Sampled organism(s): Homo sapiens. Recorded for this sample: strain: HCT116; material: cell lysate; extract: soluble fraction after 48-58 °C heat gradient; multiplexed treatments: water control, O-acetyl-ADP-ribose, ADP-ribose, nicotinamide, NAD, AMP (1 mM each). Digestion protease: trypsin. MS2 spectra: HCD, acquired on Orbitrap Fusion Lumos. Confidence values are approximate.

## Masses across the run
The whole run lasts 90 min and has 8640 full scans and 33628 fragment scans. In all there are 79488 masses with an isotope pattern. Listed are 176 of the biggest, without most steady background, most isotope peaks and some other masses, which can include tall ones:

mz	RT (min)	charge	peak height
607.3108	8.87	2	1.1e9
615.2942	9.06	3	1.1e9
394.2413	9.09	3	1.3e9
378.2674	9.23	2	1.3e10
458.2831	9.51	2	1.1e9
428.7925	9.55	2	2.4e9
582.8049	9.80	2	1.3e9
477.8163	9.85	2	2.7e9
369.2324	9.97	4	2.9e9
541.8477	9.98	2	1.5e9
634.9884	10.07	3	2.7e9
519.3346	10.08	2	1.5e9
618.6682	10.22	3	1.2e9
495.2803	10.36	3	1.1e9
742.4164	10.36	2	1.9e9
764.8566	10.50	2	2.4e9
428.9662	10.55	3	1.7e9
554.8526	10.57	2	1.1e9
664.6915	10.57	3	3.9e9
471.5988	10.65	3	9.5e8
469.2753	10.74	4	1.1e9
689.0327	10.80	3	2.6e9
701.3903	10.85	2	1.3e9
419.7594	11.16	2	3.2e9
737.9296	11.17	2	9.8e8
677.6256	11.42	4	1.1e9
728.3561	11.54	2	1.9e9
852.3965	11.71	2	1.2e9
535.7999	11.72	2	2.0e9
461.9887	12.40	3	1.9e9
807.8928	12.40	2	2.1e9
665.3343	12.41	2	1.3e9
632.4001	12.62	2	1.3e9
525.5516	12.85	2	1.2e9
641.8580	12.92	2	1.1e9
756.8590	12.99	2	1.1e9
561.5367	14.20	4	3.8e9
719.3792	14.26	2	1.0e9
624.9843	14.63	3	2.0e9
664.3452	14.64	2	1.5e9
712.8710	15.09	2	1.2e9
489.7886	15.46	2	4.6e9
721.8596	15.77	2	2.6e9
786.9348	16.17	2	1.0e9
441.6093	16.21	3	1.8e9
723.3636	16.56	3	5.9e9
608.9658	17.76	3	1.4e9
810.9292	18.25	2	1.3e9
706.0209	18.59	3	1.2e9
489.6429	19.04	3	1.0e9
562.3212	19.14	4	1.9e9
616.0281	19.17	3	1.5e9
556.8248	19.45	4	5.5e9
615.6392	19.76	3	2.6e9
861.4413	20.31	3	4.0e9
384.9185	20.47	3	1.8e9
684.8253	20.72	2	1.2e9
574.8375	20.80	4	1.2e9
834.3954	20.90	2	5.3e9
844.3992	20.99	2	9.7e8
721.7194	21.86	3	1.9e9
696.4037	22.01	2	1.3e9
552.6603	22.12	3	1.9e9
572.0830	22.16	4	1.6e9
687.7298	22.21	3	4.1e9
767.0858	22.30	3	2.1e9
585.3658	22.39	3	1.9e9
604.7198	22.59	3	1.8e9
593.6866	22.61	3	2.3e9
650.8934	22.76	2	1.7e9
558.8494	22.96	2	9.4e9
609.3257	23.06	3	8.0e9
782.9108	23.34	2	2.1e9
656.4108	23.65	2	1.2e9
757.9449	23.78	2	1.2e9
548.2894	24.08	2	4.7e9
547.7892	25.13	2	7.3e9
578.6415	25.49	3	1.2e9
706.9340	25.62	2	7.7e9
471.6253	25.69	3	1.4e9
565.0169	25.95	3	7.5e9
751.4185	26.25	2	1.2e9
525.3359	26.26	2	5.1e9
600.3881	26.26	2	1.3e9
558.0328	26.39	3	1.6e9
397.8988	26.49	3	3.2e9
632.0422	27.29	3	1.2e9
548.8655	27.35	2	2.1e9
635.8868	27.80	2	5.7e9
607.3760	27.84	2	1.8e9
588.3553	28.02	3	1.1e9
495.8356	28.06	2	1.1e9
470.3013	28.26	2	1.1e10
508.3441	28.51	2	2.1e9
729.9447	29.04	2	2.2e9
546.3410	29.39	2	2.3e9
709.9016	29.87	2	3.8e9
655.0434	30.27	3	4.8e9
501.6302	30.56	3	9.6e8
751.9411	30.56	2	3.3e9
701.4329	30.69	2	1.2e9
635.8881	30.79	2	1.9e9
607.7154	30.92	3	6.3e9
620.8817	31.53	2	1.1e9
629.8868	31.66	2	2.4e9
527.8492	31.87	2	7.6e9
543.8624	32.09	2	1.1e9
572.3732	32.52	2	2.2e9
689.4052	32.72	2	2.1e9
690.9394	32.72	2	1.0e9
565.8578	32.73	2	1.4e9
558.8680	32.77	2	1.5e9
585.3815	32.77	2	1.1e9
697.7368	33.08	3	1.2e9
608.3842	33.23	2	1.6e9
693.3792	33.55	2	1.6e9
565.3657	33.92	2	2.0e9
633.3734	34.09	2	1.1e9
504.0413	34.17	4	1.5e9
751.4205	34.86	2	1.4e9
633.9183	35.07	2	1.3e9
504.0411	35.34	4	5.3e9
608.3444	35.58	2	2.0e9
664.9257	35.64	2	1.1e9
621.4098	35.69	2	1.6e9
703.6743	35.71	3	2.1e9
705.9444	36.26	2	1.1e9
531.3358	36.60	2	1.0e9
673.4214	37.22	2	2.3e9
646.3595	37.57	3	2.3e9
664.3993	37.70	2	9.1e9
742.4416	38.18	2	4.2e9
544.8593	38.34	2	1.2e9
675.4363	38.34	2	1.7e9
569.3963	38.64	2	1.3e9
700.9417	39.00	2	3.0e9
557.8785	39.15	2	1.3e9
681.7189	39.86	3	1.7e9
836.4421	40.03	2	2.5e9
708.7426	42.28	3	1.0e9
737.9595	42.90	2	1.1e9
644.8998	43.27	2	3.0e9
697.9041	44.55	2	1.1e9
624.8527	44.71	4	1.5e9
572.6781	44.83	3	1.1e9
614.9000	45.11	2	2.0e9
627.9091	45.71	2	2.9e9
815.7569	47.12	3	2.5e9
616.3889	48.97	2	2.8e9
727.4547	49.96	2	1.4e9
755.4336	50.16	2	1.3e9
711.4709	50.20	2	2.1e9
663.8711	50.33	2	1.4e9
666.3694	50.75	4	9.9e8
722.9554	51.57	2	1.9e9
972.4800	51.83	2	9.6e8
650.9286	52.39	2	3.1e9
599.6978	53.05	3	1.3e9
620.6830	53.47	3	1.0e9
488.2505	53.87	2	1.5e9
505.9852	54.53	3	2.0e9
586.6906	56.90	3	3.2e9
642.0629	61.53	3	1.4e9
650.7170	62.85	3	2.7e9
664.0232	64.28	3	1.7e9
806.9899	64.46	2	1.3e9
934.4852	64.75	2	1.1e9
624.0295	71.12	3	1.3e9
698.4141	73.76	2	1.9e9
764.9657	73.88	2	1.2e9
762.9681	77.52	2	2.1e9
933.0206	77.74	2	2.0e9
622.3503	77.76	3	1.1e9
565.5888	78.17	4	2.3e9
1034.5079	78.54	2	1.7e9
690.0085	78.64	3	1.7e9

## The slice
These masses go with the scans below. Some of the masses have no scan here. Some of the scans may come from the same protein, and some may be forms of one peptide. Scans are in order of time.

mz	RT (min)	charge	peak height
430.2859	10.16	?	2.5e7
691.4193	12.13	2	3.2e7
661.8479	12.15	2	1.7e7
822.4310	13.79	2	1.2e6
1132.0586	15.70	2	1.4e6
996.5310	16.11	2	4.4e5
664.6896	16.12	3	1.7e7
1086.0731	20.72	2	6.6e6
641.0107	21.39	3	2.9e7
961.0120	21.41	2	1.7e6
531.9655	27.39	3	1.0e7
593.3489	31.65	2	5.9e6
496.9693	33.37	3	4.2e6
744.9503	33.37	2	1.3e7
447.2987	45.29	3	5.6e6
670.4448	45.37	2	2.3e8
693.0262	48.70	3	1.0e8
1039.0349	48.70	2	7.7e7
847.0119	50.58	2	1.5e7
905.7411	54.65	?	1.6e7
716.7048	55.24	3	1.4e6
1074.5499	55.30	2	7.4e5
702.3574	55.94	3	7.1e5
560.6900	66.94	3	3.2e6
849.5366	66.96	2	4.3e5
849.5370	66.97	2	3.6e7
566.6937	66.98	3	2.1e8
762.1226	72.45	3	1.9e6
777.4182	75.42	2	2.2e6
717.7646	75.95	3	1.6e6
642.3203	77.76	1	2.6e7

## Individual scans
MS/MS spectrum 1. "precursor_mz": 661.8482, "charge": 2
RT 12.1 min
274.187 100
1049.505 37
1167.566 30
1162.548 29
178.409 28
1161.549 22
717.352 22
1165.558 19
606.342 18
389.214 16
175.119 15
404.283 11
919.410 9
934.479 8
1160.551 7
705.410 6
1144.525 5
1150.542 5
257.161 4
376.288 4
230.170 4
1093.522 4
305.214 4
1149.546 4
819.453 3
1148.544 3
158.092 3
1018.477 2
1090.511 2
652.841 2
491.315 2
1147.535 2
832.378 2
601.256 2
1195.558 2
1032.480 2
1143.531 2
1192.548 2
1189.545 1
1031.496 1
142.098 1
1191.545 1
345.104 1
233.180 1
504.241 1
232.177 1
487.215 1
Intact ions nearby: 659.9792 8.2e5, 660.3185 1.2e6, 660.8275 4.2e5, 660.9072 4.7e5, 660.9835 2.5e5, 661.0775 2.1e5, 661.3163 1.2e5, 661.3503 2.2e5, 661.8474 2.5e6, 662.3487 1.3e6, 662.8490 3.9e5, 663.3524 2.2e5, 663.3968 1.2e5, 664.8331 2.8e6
Fragment annotation:
y1-NH3: 158.092
y1: 175.119
y2-NH3: 257.161
y2: 274.187
tag ion: 305.214
int. NDD: 345.104
a1: 376.288
y3: 389.214
b1: 404.283
y4-NH3: 487.215
b2: 491.315
y4: 504.241
y5-NH3: 601.256
b3: 606.342
prec-H2O++: 652.841
b4: 705.410
y6: 717.352
b5: 819.453
y7: 832.378
y8: 919.410
b6: 934.479
b7-H2O: 1031.496
b7-NH3: 1032.480
b7: 1049.505
First choice: [TMTpro]-VSDVNDDVR - very strong

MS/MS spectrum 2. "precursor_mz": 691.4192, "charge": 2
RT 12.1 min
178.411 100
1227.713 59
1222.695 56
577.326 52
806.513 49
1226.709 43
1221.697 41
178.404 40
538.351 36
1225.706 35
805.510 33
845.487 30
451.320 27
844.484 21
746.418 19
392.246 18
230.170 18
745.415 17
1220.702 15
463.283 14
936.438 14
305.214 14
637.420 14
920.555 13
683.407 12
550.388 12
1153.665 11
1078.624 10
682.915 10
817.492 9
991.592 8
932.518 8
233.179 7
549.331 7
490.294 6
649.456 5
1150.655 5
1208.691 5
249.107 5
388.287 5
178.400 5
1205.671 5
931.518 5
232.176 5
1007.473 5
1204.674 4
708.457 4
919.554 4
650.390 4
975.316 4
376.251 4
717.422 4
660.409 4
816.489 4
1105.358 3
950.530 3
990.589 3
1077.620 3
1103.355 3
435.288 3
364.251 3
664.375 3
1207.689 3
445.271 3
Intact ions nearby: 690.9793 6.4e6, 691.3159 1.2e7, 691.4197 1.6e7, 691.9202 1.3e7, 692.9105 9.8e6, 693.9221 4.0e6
Fragment annotation:
tag ion: 305.214
a1: 364.251
b1: 392.246
a2: 435.288
b2-H2O: 445.271
y1: 451.320
b2: 463.283
y2: 538.351
a3: 549.331
b3: 577.326
y3: 637.420
y4: 708.457
a5: 717.422
b5: 745.415
y5: 805.510
a6: 816.489
b6: 844.484
y6: 919.554
b7: 931.518
y7: 990.589
First choice: [TMTpro]-SANPAVSK[TMTpro] - very strong

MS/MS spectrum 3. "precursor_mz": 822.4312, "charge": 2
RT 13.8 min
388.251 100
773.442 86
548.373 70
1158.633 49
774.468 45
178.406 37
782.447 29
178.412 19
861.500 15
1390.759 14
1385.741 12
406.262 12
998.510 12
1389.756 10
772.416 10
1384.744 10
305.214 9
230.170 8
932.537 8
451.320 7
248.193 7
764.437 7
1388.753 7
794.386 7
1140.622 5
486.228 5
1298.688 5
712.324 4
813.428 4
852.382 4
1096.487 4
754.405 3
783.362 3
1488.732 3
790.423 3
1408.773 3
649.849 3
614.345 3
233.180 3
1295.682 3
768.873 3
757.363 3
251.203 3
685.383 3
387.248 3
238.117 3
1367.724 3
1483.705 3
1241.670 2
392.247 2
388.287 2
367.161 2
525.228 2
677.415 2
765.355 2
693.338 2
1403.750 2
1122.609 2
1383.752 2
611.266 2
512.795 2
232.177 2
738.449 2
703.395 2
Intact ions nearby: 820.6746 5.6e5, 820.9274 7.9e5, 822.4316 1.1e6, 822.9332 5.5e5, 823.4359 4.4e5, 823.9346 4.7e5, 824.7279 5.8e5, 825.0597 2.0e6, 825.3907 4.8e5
Fragment annotation:
tag ion: 305.214
y1: 451.320
b1: 486.228
y2: 548.373
int. PEASPE: 611.266
b3-H3PO4: 614.345
y3: 677.415
b4-H3PO4: 685.383
b3: 712.324
b4-H2O: 765.355
b5-H3PO4: 772.416
prec-H3PO4++: 773.442
y4: 774.468
b4: 783.362
prec-H2O++: 813.428
b5-H2O: 852.382
y5: 861.500
y6: 932.537
b7-H3PO4: 998.510
b7: 1096.487
y8-H2O: 1140.622
y8: 1158.633
First choice: [TMTpro]-T[Phospho]PEASPEPK[TMTpro] - very strong

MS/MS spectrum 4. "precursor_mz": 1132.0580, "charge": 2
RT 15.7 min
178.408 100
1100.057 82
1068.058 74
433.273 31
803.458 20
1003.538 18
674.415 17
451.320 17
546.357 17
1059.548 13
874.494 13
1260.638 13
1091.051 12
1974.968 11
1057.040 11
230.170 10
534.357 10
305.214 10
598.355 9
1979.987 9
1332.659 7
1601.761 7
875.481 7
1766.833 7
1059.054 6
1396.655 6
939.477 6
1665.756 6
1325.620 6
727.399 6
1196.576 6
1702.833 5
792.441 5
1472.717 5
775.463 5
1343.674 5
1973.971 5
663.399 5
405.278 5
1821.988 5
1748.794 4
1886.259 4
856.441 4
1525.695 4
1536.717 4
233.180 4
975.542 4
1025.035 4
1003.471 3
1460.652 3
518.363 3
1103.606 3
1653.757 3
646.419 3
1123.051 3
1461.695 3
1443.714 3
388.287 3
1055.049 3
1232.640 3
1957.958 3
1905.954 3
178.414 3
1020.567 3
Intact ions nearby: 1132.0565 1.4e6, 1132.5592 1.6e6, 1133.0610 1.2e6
Fragment annotation:
tag ion: 305.214
a1: 405.278
b1: 433.273
y1: 451.320
a2: 518.363
y2-CH4SO: 534.357
b2: 546.357
y2: 598.355
a3: 646.419
y3-CH4SO: 663.399
b3: 674.415
y3: 727.399
a4: 775.463
y4-CH4SO: 792.441
b4: 803.458
y4: 856.441
b5: 874.494
y5-CH4SO: 939.477
a6: 975.542
y5: 1003.471
b6: 1003.538
prec-CH4SO++: 1100.057
prec-H2O++: 1123.051
y7-CH4SO: 1196.576
a8: 1232.640
b8: 1260.638
y8-CH4SO: 1325.620
b9-CH4SO: 1343.674
y9-CH4SO: 1396.655
y9: 1460.652
b10-CH4SO: 1472.717
y10-CH4SO: 1525.695
b10: 1536.717
b11-CH4SO: 1601.761
y11-CH4SO: 1653.757
b11: 1665.756
b12-CH4SO: 1748.794
y12-CH4SO: 1766.833
First choice: [TMTpro]-QLQEAEQEM[Oxidation]EEM[Oxidation]K[TMTpro] - very strong

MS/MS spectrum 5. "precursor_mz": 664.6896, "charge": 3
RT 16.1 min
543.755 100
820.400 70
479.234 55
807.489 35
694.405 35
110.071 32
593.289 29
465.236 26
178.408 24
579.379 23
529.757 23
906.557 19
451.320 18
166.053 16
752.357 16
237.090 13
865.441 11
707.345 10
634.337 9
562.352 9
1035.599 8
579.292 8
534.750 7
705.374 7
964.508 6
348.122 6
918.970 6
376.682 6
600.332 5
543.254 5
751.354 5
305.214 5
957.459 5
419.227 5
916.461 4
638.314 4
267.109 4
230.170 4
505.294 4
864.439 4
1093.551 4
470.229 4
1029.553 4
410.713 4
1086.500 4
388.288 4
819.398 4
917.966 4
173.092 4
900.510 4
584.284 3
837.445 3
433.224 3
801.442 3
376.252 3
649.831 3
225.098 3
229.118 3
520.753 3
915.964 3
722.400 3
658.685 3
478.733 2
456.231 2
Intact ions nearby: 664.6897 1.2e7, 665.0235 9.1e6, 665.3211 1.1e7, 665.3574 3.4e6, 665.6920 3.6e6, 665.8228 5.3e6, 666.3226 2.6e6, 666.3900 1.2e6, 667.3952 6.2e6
Fragment annotation:
imm(H): 110.071
int. EV: 229.118
int. HE: 267.109
tag ion: 305.214
b1: 376.252
y1: 451.320
b6-H2O++: 470.229
b6++: 479.234
b2: 505.294
b7-H2O++: 534.750
b7++: 543.755
y2-NH3: 562.352
y2: 579.379
b8-H2O++: 584.284
b8++: 593.289
b3: 634.337
b9++: 649.831
prec-H2O+++: 658.685
y3: 694.405
b4: 705.374
b10++: 707.345
y4: 807.489
b5: 820.400
y5: 906.557
b6: 957.459
y6: 1035.599
b7: 1086.500
First choice: [TMTpro]-AEEADHEVLDQK[TMTpro] - very strong

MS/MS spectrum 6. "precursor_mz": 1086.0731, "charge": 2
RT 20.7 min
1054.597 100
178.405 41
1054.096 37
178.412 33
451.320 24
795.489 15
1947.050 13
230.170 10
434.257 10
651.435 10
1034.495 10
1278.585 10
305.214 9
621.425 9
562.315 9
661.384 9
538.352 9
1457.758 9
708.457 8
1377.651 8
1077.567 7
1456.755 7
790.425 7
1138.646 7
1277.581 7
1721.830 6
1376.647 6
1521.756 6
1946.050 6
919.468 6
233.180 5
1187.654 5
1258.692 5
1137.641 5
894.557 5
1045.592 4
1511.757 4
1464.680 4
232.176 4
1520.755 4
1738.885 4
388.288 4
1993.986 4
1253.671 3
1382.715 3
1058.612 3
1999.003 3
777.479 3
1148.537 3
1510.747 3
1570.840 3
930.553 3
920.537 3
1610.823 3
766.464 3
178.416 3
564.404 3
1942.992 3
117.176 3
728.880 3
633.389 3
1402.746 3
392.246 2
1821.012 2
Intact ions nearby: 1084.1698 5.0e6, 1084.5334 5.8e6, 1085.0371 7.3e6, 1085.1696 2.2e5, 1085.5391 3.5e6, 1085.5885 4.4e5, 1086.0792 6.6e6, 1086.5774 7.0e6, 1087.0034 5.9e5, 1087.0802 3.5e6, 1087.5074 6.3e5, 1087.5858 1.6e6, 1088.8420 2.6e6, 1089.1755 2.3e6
Fragment annotation:
tag ion: 305.214
b1: 434.257
y1: 451.320
b2: 562.315
y2: 564.404
y3: 621.425
a3: 633.389
b3: 661.384
y4: 708.457
y5-H2O: 777.479
b4: 790.425
y5: 795.489
y6: 894.557
b5: 919.468
b6: 1034.495
y8: 1137.641
y8 isotope: 1138.646
b7: 1148.537
b8: 1277.581
b8 isotope: 1278.585
b9: 1376.647
b9 isotope: 1377.651
y11: 1510.747
y11 isotope: 1511.757
First choice: [TMTpro]-EQVEEDNEVSSGLK[TMTpro] - very strong

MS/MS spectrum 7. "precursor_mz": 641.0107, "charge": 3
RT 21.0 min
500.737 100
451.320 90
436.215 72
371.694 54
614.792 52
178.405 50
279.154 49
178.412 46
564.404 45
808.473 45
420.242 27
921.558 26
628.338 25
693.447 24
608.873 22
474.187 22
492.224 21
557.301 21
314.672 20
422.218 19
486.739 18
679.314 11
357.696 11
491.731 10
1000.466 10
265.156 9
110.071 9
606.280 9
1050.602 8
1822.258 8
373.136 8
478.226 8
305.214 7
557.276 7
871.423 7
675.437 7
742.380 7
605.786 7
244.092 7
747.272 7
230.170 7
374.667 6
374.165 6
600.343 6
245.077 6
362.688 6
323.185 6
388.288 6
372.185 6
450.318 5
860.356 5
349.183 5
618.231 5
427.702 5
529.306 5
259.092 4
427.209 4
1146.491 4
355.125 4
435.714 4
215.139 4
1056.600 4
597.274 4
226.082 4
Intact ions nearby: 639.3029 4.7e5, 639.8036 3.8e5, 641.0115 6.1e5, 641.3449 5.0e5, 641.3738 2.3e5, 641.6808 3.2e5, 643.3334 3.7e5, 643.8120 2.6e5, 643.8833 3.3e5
Fragment annotation:
imm(H): 110.071
int. NE-H2O: 226.082
int. NE: 244.092
int. DE: 245.077
int. EE: 259.092
b2++: 279.154
tag ion: 305.214
b3++: 314.672
int. NEE-H2O: 355.125
b4-H2O++: 362.688
b4++: 371.694
int. NEE: 373.136
b1: 420.242
b5-H2O++: 427.209
b5-NH3++: 427.702
b5++: 436.215
y1: 451.320
b6-H2O++: 491.731
b6-NH3++: 492.224
b6++: 500.737
a2: 529.306
b7++: 557.276
b2: 557.301
y2: 564.404
a3: 600.343
b8-H2O++: 605.786
b8-NH3++: 606.280
b8++: 614.792
b3: 628.338
y3-H2O: 675.437
b9++: 679.314
y3: 693.447
b4: 742.380
y4: 808.473
b5: 871.423
y5: 921.558
b6: 1000.466
y6: 1050.602
First choice: [TMTpro]-DHANEELDELK[TMTpro] - very strong

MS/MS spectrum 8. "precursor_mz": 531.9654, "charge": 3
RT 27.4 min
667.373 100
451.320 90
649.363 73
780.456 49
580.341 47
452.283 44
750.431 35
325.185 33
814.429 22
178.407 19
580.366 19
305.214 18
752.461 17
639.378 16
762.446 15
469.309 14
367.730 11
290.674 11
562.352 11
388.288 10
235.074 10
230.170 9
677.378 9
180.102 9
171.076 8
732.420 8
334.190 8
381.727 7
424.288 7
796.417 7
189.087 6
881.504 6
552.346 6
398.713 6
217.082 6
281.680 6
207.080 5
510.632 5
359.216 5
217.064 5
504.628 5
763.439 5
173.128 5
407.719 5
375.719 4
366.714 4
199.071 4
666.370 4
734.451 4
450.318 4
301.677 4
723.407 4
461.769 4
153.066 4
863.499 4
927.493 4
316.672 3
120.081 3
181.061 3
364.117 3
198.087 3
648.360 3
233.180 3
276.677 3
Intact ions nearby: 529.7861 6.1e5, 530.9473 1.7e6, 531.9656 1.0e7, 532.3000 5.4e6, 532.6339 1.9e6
Fragment annotation:
imm(F): 120.081
int. SE-CO: 189.087
int. SE-H2O: 199.071
int. M[Oxidation]S-CO: 207.080
int. M[Oxidation]S-H2O: 217.064
int. SE: 217.082
int. M[Oxidation]S: 235.074
y2-H2O++: 281.680
tag ion: 305.214
int. M[Oxidation]SE: 364.117
y4-CH4SO++: 375.719
y4-H2O++: 398.713
y4++: 407.719
a1: 424.288
y1: 451.320
b1: 452.283
prec-CH4SO+++: 510.632
a2: 552.346
y2-H2O: 562.352
b2: 580.341
y2: 580.366
a3: 639.378
b3-H2O: 649.363
b3: 667.373
y4-CH4SO: 750.431
a4: 752.461
b4-H2O: 762.446
b4: 780.456
y4-H2O: 796.417
y4: 814.429
b5-CH4SO: 863.499
b5: 927.493
First choice: [TMTpro]-FQSLM[Oxidation]SEK[TMTpro] - very strong

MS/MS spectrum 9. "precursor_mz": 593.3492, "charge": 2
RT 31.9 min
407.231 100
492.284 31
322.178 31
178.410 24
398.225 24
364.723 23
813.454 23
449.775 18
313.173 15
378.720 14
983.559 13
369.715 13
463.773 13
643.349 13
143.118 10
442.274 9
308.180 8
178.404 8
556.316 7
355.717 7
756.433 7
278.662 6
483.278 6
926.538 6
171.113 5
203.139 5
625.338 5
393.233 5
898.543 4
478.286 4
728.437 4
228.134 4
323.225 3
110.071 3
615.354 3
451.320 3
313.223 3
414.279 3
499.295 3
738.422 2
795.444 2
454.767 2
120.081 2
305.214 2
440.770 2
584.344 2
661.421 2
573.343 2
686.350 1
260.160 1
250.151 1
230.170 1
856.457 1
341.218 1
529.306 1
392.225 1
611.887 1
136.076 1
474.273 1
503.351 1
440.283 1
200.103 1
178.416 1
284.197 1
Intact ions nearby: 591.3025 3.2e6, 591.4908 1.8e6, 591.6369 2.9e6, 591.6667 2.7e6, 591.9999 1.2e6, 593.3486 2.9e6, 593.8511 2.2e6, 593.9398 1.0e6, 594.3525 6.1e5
Fragment annotation:
imm(H): 110.071
int. LG-CO: 143.118
int. LG: 171.113
y2: 203.139
int. GLG: 228.134
y3: 260.160
int. LGL: 284.197
tag ion: 305.214
int. LGLG: 341.218
b5-H2O++: 369.715
b5++: 378.720
b6-H2O++: 398.225
b6++: 407.231
a1: 414.279
b1: 442.274
b7-H2O++: 454.767
b7++: 463.773
b8-H2O++: 483.278
b8++: 492.284
b2: 499.295
b3: 556.316
prec-H2O++: 584.344
a4: 615.354
b4-H2O: 625.338
b4: 643.349
a5: 728.437
b5-H2O: 738.422
b5: 756.433
b6-H2O: 795.444
b6: 813.454
a7: 898.543
b7: 926.538
b8: 983.559
First choice: [TMTpro]-HGGSLGLGLA - very strong

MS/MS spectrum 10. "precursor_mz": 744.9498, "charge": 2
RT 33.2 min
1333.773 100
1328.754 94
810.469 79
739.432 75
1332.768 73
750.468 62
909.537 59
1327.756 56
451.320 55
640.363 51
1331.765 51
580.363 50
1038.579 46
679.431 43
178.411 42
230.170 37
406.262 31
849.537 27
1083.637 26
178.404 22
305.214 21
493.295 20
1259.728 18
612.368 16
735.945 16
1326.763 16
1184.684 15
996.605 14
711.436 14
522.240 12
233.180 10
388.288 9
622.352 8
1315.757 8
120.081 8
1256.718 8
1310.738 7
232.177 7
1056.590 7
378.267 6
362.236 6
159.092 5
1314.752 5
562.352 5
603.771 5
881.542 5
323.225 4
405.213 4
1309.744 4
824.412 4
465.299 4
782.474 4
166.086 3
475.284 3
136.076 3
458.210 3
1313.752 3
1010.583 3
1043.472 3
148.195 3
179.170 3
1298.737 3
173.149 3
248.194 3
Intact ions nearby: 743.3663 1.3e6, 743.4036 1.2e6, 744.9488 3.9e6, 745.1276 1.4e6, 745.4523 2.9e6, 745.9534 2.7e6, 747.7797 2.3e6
Fragment annotation:
imm(F): 120.081
tag ion: 305.214
a1: 378.267
int. SFVA: 405.213
b1: 406.262
y1: 451.320
a2: 465.299
b2-H2O: 475.284
b2: 493.295
y2-H2O: 562.352
y2: 580.363
a3: 612.368
b3-H2O: 622.352
b3: 640.363
y3: 679.431
a4: 711.436
prec-H2O++: 735.945
b4: 739.432
y4: 750.468
a5: 782.474
b5: 810.469
y5: 849.537
a6: 881.542
b6: 909.537
y6: 996.605
a7: 1010.583
b7: 1038.579
y7: 1083.637
First choice: [TMTpro]-TSFVAVEK[TMTpro] - very strong

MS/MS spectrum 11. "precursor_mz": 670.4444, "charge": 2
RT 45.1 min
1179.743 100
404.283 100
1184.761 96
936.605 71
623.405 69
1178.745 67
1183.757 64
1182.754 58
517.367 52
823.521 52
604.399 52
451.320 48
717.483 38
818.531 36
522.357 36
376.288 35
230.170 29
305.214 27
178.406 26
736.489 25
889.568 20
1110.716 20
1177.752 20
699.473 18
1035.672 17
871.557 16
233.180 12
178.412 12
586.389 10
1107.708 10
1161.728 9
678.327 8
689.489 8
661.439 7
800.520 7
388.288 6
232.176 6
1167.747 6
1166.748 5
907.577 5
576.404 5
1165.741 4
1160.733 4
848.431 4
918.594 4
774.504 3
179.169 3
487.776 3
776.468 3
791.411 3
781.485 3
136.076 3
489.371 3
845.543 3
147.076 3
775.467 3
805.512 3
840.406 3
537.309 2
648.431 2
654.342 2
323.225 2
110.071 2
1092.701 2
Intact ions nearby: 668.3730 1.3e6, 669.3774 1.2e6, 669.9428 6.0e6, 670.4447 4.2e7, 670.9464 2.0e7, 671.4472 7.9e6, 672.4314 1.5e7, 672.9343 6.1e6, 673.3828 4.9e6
Fragment annotation:
tag ion: 305.214
a1: 376.288
b1: 404.283
y1: 451.320
a2: 489.371
b2: 517.367
y2: 522.357
a3: 576.404
b3-H2O: 586.389
b3: 604.399
y3: 623.405
prec-H2O++: 661.439
a4: 689.489
b4-H2O: 699.473
b4: 717.483
y4: 736.489
b5-H2O: 800.520
y5-H2O: 805.512
b5: 818.531
y5: 823.521
b6-H2O: 871.557
b6: 889.568
y6-H2O: 918.594
y6: 936.605
First choice: [TMTpro]-VLSITAK[TMTpro] - very strong

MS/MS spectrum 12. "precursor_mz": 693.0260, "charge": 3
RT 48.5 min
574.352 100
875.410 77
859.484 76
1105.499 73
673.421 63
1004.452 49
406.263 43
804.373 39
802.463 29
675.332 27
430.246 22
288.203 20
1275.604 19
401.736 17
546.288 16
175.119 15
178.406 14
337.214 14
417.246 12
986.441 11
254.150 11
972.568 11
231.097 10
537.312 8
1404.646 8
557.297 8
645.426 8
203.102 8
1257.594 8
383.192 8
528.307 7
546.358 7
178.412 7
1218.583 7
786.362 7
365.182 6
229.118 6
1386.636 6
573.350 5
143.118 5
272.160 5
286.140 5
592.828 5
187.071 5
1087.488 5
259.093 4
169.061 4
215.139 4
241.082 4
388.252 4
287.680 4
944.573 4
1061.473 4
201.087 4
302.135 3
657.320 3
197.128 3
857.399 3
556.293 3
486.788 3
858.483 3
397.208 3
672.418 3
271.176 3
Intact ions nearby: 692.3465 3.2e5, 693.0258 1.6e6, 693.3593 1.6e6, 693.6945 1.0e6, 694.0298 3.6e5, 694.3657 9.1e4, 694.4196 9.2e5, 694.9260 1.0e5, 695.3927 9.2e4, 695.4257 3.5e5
Fragment annotation:
int. EG-H2O: 169.061
y1: 175.119
int. EG: 187.071
int. LT-H2O: 197.128
int. EA: 201.087
int. TE-CO: 203.102
int. LT: 215.139
int. VE: 229.118
int. TE: 231.097
int. EE-H2O: 241.082
int. GLT-H2O: 254.150
int. EE: 259.093
y2-NH3: 271.176
int. GLT: 272.160
int. VEG: 286.140
y2: 288.203
int. TEA: 302.135
int. PAVE: 397.208
b1: 406.263
y3: 417.246
y4: 546.288
a3: 546.358
b3: 574.352
a4: 645.426
y5-H2O: 657.320
b4: 673.421
y5: 675.332
y6-H2O: 786.362
b5: 802.463
y6: 804.373
y7-H2O: 857.399
b6: 859.484
y7: 875.410
a7: 944.573
b7: 972.568
y8-H2O: 986.441
y8: 1004.452
y9-H2O: 1087.488
y9: 1105.499
y10: 1218.583
y11-H2O: 1257.594
y11: 1275.604
y12-H2O: 1386.636
y12: 1404.646
First choice: [TMTpro]-TPAVEGLTEAEEEELR - very strong

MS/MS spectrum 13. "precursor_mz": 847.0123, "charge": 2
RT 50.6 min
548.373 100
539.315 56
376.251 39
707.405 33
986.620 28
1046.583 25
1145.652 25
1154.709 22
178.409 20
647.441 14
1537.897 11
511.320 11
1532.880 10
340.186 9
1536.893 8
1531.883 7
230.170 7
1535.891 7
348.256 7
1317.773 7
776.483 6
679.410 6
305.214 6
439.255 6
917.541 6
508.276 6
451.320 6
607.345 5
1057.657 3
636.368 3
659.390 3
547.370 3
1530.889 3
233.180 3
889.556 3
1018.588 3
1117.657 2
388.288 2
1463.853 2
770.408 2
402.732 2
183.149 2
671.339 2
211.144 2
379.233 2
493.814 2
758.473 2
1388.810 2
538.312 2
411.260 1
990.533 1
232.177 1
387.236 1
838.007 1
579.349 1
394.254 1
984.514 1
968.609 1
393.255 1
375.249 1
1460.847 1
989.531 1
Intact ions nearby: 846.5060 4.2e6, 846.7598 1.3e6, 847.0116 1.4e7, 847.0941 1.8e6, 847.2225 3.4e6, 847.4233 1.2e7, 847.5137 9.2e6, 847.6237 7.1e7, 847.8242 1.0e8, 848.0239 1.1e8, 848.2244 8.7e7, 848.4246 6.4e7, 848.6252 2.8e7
Fragment annotation:
int. PL-CO: 183.149
int. PL: 211.144
tag ion: 305.214
int. PLE: 340.186
a1: 348.256
b1: 376.251
int. PAPL: 379.233
int. PLEV: 439.255
y1: 451.320
y6++: 493.814
int. PAPLE: 508.276
a2: 511.320
b2: 539.315
y2: 548.373
int. PAPLEV: 607.345
b3: 636.368
y3: 647.441
y9++: 659.390
a4: 679.410
b4: 707.405
y4-H2O: 758.473
y4: 776.483
prec-H2O++: 838.007
b6: 917.541
y6-H2O: 968.609
y6: 986.620
a7: 1018.588
b7: 1046.583
y7: 1057.657
a8: 1117.657
b8: 1145.652
y8: 1154.709
y9: 1317.773
First choice: [TMTpro]-AYPAPLEVPK[TMTpro] - very strong

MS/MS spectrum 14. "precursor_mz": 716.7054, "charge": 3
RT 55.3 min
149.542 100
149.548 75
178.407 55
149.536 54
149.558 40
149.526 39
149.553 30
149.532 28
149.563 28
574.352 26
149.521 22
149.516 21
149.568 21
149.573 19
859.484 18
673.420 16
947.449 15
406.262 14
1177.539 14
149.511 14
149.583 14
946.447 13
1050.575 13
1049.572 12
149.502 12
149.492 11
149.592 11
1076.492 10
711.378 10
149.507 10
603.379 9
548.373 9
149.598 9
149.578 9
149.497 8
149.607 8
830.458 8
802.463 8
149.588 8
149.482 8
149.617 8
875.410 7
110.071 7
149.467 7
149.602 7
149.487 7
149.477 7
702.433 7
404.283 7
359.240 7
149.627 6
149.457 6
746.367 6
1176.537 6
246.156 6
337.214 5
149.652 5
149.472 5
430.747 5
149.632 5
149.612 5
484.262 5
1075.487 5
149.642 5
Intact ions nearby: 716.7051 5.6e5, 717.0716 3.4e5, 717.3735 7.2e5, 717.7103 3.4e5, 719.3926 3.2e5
Relative to scan 12, the neutral mass is about 71.04 Da heavier. Recurring here: that scan's b1, b3, b4, b5 and b6. Shifted by that mass: that scan's y1 to 246.156 (y2 here), y2 to 359.240 (y3 here), y5 to 746.367 (y6 here), y6 to 875.410 (y7 here), y7 to 946.447 (y8 here).
Fragment annotation:
y2: 246.156
y3: 359.240
b1: 406.262
b3: 574.352
b4: 673.420
y6: 746.367
b5: 802.463
b6: 859.484
y7: 875.410
y8: 946.447
y8 isotope: 947.449
y9: 1075.487
y10: 1176.537
First choice: [TMTpro]-TPAVEGLTEAEEEELRA - strong

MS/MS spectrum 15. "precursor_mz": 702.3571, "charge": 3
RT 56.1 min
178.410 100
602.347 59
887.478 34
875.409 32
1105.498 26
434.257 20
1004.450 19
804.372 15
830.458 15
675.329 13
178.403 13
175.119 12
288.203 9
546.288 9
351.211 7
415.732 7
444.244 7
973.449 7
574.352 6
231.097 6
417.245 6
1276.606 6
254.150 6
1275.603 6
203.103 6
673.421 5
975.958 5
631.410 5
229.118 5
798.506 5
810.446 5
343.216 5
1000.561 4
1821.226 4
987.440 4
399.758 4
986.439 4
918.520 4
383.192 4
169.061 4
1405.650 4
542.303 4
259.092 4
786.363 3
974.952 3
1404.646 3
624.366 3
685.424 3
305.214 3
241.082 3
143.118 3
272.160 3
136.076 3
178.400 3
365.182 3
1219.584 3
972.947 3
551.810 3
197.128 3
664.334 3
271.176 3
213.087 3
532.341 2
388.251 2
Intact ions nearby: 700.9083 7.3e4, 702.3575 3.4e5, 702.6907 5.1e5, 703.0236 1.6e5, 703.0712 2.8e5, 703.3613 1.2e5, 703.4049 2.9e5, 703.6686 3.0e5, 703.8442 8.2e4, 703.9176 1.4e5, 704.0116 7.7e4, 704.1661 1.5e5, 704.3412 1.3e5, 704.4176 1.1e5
Against scan 12, the neutral mass is about 27.99 Da heavier. Shared peaks include that scan's y4, y5, y6, y7, y8, y9, y11 and y12. Shifted by that mass: scan 12's b1 to 434.257, b3 to 602.347, b5 to 830.458, b6 to 887.478, b7 to 1000.561.
Fragment annotation:
y1: 175.119
int. TE-CO: 203.103
int. TE-H2O: 213.087
int. VE: 229.118
int. TE: 231.097
int. EE-H2O: 241.082
int. GLT-H2O: 254.150
int. EE: 259.092
y2-NH3: 271.176
int. GLT: 272.160
y2: 288.203
tag ion: 305.214
y3: 417.245
b1: 434.257
y4: 546.288
a3: 574.352
b3: 602.347
y5: 675.329
y6-H2O: 786.363
y6: 804.372
b5: 830.458
y7: 875.409
b6: 887.478
y8-H2O: 986.439
y8-H2O isotope: 987.440
b7: 1000.561
y8: 1004.450
y9: 1105.498
y11: 1275.603
y11 isotope: 1276.606
y12: 1404.646
y12 isotope: 1405.650
First choice: [TMTpro]-T[Formyl]PAVEGLTEAEEEELR - strong

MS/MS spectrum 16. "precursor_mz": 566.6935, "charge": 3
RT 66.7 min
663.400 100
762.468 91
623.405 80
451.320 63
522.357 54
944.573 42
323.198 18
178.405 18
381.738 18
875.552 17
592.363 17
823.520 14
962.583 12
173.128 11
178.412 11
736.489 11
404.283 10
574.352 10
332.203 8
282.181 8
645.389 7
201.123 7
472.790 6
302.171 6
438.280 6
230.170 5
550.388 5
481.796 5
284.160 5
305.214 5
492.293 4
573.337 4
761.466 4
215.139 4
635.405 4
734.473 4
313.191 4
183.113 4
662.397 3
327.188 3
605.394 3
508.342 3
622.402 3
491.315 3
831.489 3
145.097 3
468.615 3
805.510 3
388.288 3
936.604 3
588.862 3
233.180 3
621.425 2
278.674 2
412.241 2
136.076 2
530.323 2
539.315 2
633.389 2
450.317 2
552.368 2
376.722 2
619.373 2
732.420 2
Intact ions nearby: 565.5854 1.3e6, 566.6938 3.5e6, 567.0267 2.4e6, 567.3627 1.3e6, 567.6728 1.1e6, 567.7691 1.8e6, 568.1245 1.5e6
Compared with scan 11, this peptide measures about 358.18 Da heavier. Shared peaks include that scan's b1, y1, y2, y3, y4, y5 and y6. Shifted by that mass: scan 11's b2 to 875.552 (b6 here), b3 to 962.583 (b7 here).
Fragment annotation:
int. LS-CO: 173.128
int. LS-H2O: 183.113
int. LS: 201.123
int. IT: 215.139
int. SIT-H2O: 284.160
int. SIT: 302.171
tag ion: 305.214
b1: 404.283
y1: 451.320
b2: 491.315
y2: 522.357
b3-H2O: 574.352
b3: 592.363
y3-H2O: 605.394
y3: 623.405
a4: 635.405
b4-H2O: 645.389
b4: 663.400
a5: 734.473
y4: 736.489
b5: 762.468
y5-H2O: 805.510
y5: 823.520
b6: 875.552
y6: 936.604
b7-H2O: 944.573
b7: 962.583
First choice: [TMTpro]-VSTAVLSITAK[TMTpro] - very strong

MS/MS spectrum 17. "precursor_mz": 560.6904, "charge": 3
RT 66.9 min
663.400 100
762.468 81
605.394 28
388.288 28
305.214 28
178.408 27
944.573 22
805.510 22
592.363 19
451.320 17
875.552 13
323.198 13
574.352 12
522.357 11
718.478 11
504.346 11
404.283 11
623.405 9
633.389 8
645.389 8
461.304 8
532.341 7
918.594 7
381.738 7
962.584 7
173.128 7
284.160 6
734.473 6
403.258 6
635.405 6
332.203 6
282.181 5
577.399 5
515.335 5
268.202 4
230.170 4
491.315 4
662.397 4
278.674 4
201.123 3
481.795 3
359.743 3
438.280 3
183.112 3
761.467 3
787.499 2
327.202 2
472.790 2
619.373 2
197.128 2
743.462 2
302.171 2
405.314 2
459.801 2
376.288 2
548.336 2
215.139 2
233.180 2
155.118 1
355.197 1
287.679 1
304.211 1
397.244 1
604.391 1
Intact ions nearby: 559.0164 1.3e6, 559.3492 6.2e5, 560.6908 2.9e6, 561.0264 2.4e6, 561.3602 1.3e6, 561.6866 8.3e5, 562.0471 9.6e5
Compared with scan 16, the neutral mass is about 18.01 Da lighter. Recurring here: that scan's b2, b3, b4, b5, b6, b7, y1 and y2. Moved by the same mass: that scan's y3 to 605.394, y4 to 718.478, y5 to 805.510, y6 to 918.594.
Fragment annotation:
int. LS-CO: 173.128
int. LS-H2O: 183.112
int. IT[Dehydrated]: 197.128
int. LS: 201.123
int. SIT[Dehydrated]: 284.160
tag ion: 305.214
int. SIT[Dehydrated]A: 355.197
y4++: 359.743
a1: 376.288
int. LSIT[Dehydrated]: 397.244
y5++: 403.258
b1: 404.283
y1: 451.320
y6++: 459.801
b2: 491.315
y2-H2O: 504.346
y2: 522.357
b3-H2O: 574.352
b3: 592.363
y3: 605.394
a4: 635.405
b4-H2O: 645.389
b4: 663.400
y4: 718.478
a5: 734.473
b5: 762.468
y5-H2O: 787.499
y5: 805.510
b6: 875.552
y6: 918.594
b7-H2O: 944.573
b7: 962.584
First choice: [TMTpro]-VSTAVLSIT[Dehydrated]AK[TMTpro] - strong

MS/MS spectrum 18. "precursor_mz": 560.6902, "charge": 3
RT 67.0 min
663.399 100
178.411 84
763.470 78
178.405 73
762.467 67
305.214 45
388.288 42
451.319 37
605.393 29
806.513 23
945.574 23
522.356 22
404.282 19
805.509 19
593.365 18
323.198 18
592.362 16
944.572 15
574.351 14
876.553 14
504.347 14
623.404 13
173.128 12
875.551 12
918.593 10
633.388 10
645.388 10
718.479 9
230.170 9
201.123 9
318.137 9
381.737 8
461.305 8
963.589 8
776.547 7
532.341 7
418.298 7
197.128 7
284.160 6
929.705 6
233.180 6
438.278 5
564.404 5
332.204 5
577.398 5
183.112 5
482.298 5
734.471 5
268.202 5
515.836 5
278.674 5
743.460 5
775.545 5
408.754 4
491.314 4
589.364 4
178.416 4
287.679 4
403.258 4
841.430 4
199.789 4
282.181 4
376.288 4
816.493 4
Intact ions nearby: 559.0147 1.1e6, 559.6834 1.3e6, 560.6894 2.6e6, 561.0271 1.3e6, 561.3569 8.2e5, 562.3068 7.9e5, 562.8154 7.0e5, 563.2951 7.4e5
Same precursor as scan 17 and at about the same time. A modification may sit on another residue here, which would move the fragments between the two sites. The peaks in common include that scan's b4, b5, b6, y1, y2, y5, y5++ and y6.
Fragment annotation:
int. VLS[Dehydrated]: 282.181
int. S[Dehydrated]IT: 284.160
tag ion: 305.214
a1: 376.288
y5++: 403.258
b1: 404.282
y1: 451.319
b2: 491.314
y2-H2O: 504.347
y2: 522.356
b3-H2O: 574.351
b3: 592.362
y3-H2O: 605.393
y3: 623.404
b4-H2O: 645.388
b4: 663.399
y4-H2O: 718.479
a5: 734.471
b5: 762.467
y5: 805.509
b6: 875.551
y6: 918.593
b7: 944.572
First choice: [TMTpro]-VSTAVLS[Dehydrated]ITAK[TMTpro] - weak; or [TMTpro]-VSTAVLSIT[Dehydrated]AK[TMTpro] - very weak

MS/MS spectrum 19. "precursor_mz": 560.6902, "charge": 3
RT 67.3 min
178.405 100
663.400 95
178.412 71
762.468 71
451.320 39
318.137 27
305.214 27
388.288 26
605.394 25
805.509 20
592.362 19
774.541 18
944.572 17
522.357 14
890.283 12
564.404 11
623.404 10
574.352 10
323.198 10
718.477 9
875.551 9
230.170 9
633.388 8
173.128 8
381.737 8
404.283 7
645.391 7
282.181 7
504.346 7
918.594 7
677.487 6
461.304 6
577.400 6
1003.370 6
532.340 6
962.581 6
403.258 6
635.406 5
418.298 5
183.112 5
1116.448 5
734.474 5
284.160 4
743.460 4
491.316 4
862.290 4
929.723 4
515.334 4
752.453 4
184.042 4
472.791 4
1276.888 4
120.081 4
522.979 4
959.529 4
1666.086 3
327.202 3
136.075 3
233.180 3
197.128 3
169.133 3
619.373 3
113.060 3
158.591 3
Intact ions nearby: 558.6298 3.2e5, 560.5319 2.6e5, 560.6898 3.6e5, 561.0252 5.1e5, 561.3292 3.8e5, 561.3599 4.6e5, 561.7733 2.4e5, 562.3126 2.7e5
The same precursor as scan 17 and at about the same time. Shared peaks include that scan's b7, y1, y2, y3, y4, y5, y5++ and y6.
Fragment annotation:
int. IT[Dehydrated]-CO: 169.133
int. IT[Dehydrated]: 197.128
int. SIT[Dehydrated]: 284.160
tag ion: 305.214
y5++: 403.258
b1: 404.283
y1: 451.320
b2: 491.316
y2-H2O: 504.346
y2: 522.357
b3-H2O: 574.352
b3: 592.362
y3: 605.394
a4: 635.406
b4-H2O: 645.391
b4: 663.400
y4: 718.477
a5: 734.474
b5: 762.468
y5: 805.509
b6: 875.551
y6: 918.594
b7-H2O: 944.572
b7: 962.581
First choice: [TMTpro]-VSTAVLSIT[Dehydrated]AK[TMTpro] - moderate; or [TMTpro]-VSTAVLS[Dehydrated]ITAK[TMTpro] - very weak

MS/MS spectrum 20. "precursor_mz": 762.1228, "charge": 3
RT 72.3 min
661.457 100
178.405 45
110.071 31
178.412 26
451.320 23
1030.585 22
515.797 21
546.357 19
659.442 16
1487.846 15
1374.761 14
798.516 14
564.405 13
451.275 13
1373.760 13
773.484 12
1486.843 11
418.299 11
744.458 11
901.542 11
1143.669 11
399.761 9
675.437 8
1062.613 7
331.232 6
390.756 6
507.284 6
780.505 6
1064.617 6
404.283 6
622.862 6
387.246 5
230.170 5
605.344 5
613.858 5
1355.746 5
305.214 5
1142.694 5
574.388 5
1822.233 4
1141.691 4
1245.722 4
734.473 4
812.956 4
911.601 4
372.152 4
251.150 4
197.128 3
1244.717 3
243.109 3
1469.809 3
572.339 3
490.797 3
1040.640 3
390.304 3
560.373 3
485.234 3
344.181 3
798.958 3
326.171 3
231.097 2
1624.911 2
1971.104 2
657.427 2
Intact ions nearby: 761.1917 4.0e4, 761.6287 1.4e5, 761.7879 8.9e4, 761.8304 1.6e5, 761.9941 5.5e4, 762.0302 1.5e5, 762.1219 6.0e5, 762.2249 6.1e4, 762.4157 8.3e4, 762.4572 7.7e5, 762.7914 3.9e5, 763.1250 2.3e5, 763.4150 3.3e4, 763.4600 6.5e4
Fragment annotation:
imm(H): 110.071
int. TE: 231.097
int. NQ: 243.109
int. LH: 251.150
tag ion: 305.214
int. EIT-H2O: 326.171
y3++: 331.232
int. EIT: 344.181
int. NQE: 372.152
a1: 390.304
y4++: 399.761
b1: 418.299
y1: 451.320
int. INQE: 485.234
b2: 546.357
y2: 564.405
b3: 659.442
y3: 661.457
b4: 773.484
y4-H2O: 780.505
y4: 798.516
b5: 901.542
y5: 911.601
b6: 1030.585
y6: 1040.640
y7: 1141.691
y7 isotope: 1142.694
b7: 1143.669
b8: 1244.717
b8 isotope: 1245.722
b9-H2O: 1355.746
b9: 1373.760
b9 isotope: 1374.761
b10-NH3: 1469.809
b10: 1486.843
b10 isotope: 1487.846
First choice: [TMTpro]-LQINQEITELHPLK[TMTpro] - very strong

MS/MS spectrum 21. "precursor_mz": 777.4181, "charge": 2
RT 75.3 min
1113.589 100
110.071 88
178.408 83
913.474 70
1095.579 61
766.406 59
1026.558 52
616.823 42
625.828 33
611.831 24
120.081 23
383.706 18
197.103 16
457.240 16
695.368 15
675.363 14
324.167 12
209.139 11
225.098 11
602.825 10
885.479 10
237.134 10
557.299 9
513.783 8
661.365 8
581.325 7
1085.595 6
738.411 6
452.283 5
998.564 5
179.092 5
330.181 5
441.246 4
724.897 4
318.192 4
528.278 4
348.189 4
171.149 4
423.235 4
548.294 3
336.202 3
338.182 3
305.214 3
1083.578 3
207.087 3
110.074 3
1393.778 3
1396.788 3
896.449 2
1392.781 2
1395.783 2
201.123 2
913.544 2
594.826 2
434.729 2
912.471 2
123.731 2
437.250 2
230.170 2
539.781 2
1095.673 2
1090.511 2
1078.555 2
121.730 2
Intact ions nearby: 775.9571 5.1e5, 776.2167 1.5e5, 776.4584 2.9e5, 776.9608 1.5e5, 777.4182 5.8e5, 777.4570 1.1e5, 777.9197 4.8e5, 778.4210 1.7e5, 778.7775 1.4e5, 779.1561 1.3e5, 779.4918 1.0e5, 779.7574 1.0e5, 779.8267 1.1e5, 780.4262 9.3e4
Fragment annotation:
imm(H): 110.071
imm(F): 120.081
int. SH-CO: 197.103
int. LS: 201.123
int. SH-H2O: 207.087
int. HV-CO: 209.139
int. SH: 225.098
int. HV: 237.134
tag ion: 305.214
int. SHV: 324.167
int. FLS-H2O: 330.181
int. HVV: 336.202
int. LSH: 338.182
int. FLS: 348.189
y4-H2O: 423.235
int. LSHV: 437.250
y4: 441.246
b1: 452.283
y5: 528.278
b2: 581.325
b8-H2O++: 616.823
b8++: 625.828
b9++: 675.363
b3: 695.368
b10++: 724.897
a4: 738.411
b4: 766.406
a5: 885.479
b5-NH3: 896.449
b5: 913.474
a6: 998.564
b6: 1026.558
a7: 1085.595
b7-H2O: 1095.579
b7: 1113.589
First choice: [TMTpro]-FENAFLSHVVS - very strong

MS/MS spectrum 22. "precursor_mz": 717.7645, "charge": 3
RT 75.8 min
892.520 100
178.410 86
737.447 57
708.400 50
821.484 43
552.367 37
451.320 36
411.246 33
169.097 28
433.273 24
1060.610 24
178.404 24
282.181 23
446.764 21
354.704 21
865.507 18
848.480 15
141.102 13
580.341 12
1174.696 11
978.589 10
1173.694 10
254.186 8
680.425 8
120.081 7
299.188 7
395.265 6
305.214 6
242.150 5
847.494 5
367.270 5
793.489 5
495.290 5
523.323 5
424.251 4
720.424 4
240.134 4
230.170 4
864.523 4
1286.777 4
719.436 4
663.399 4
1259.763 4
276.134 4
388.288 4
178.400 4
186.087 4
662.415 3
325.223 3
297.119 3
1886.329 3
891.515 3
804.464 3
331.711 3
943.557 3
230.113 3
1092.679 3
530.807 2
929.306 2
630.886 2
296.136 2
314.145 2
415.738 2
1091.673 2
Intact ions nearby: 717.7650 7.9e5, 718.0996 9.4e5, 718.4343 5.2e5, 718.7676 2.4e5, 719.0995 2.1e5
Fragment annotation:
imm(F): 120.081
int. AP-CO: 141.102
int. AP: 169.097
int. QG: 186.087
int. QT: 230.113
int. APA: 240.134
int. QL: 242.150
int. FQ: 276.134
int. LAP: 282.181
tag ion: 305.214
int. QGQ: 314.145
y3-H2O++: 331.711
int. PAIL: 395.265
y5-H2O++: 424.251
b1: 433.273
y1: 451.320
int. PAILQ: 523.323
y2: 552.367
b2: 580.341
y3-H2O: 662.415
y3-NH3: 663.399
y3: 680.425
b3: 708.400
y4-H2O: 719.436
y4-NH3: 720.424
y4: 737.447
a4: 793.489
b4-NH3: 804.464
b4: 821.484
y5-H2O: 847.494
y5-NH3: 848.480
a5: 864.523
y5: 865.507
b5: 892.520
y6: 978.589
b7: 1060.610
y7: 1091.673
y7 isotope: 1092.679
b8: 1173.694
b8 isotope: 1174.696
y9: 1259.763
b9: 1286.777
First choice: [TMTpro]-QFQLAPAILQGQTK[TMTpro] - very strong

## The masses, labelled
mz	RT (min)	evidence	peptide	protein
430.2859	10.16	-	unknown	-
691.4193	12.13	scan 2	[TMTpro]-SANPAVSK[TMTpro]	GOLGB1
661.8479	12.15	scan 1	[TMTpro]-VSDVNDDVR	PSMD1
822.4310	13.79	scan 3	[TMTpro]-T[Phospho]PEASPEPK[TMTpro]	PSMD1
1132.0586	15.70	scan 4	[TMTpro]-QLQEAEQEM[Oxidation]EEM[Oxidation]K[TMTpro]	GOLGB1
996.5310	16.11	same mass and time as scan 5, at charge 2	[TMTpro]-AEEADHEVLDQK[TMTpro]	GOLGB1
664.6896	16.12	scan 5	[TMTpro]-AEEADHEVLDQK[TMTpro]	GOLGB1
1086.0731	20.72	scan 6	[TMTpro]-EQVEEDNEVSSGLK[TMTpro]	GOLGB1
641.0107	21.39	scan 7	[TMTpro]-DHANEELDELK[TMTpro]	GOLGB1
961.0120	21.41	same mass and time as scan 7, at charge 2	[TMTpro]-DHANEELDELK[TMTpro]	GOLGB1
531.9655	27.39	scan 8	[TMTpro]-FQSLM[Oxidation]SEK[TMTpro]	GOLGB1
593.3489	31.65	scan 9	[TMTpro]-HGGSLGLGLA	PSMD1
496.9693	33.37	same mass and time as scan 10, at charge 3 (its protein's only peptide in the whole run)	[TMTpro]-TSFVAVEK[TMTpro]	PARP4 (rests on one peptide)
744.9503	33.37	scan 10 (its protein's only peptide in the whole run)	[TMTpro]-TSFVAVEK[TMTpro]	PARP4 (rests on one peptide)
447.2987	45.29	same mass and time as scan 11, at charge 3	[TMTpro]-VLSITAK[TMTpro]	PSMD1
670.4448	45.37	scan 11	[TMTpro]-VLSITAK[TMTpro]	PSMD1
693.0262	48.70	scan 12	[TMTpro]-TPAVEGLTEAEEEELR	TPD52L2
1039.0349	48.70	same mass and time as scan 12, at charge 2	[TMTpro]-TPAVEGLTEAEEEELR	TPD52L2
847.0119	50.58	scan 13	[TMTpro]-AYPAPLEVPK[TMTpro]	PSMD1
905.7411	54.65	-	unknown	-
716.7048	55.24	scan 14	[TMTpro]-TPAVEGLTEAEEEELRA	TPD52L2
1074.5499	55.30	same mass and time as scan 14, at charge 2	[TMTpro]-TPAVEGLTEAEEEELRA	TPD52L2
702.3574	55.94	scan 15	[TMTpro]-T[Formyl]PAVEGLTEAEEEELR	TPD52L2
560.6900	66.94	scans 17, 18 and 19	[TMTpro]-VSTAVLSIT[Dehydrated]AK[TMTpro]	PSMD1
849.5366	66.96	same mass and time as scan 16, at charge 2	[TMTpro]-VSTAVLSITAK[TMTpro]	PSMD1
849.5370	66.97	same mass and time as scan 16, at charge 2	[TMTpro]-VSTAVLSITAK[TMTpro]	PSMD1
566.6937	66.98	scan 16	[TMTpro]-VSTAVLSITAK[TMTpro]	PSMD1
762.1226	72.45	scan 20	[TMTpro]-LQINQEITELHPLK[TMTpro]	GOLGB1
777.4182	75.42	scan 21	[TMTpro]-FENAFLSHVVS	ATP5F1A
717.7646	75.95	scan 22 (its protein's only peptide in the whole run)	[TMTpro]-QFQLAPAILQGQTK[TMTpro]	CDK5RAP3 (rests on one peptide)
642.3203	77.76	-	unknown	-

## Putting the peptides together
- Scans 1, 3, 9, 11, 13, 16, 17, 18 and 19: 6 peptides of 26S proteasome non-ATPase regulatory subunit 1 (PSMD1, Q99460). These scans cover residues 311-319, 475-484, 607-615, 812-821 and 828-838 of its 953 residues.
- Scans 2, 4, 5, 6, 7, 8 and 20: 7 peptides of Golgin subfamily B member 1 (GOLGB1, Q14789). These scans cover residues 585-596, 947-960, 1663-1675, 1742-1749, 1820-1827, 2748-2758 and 2905-2918 of its 3259 residues.
- Scans 12, 14 and 15: 2 peptides of Tumor protein D54 (TPD52L2, O43399). These scans cover residues 35-51 of its 206 residues.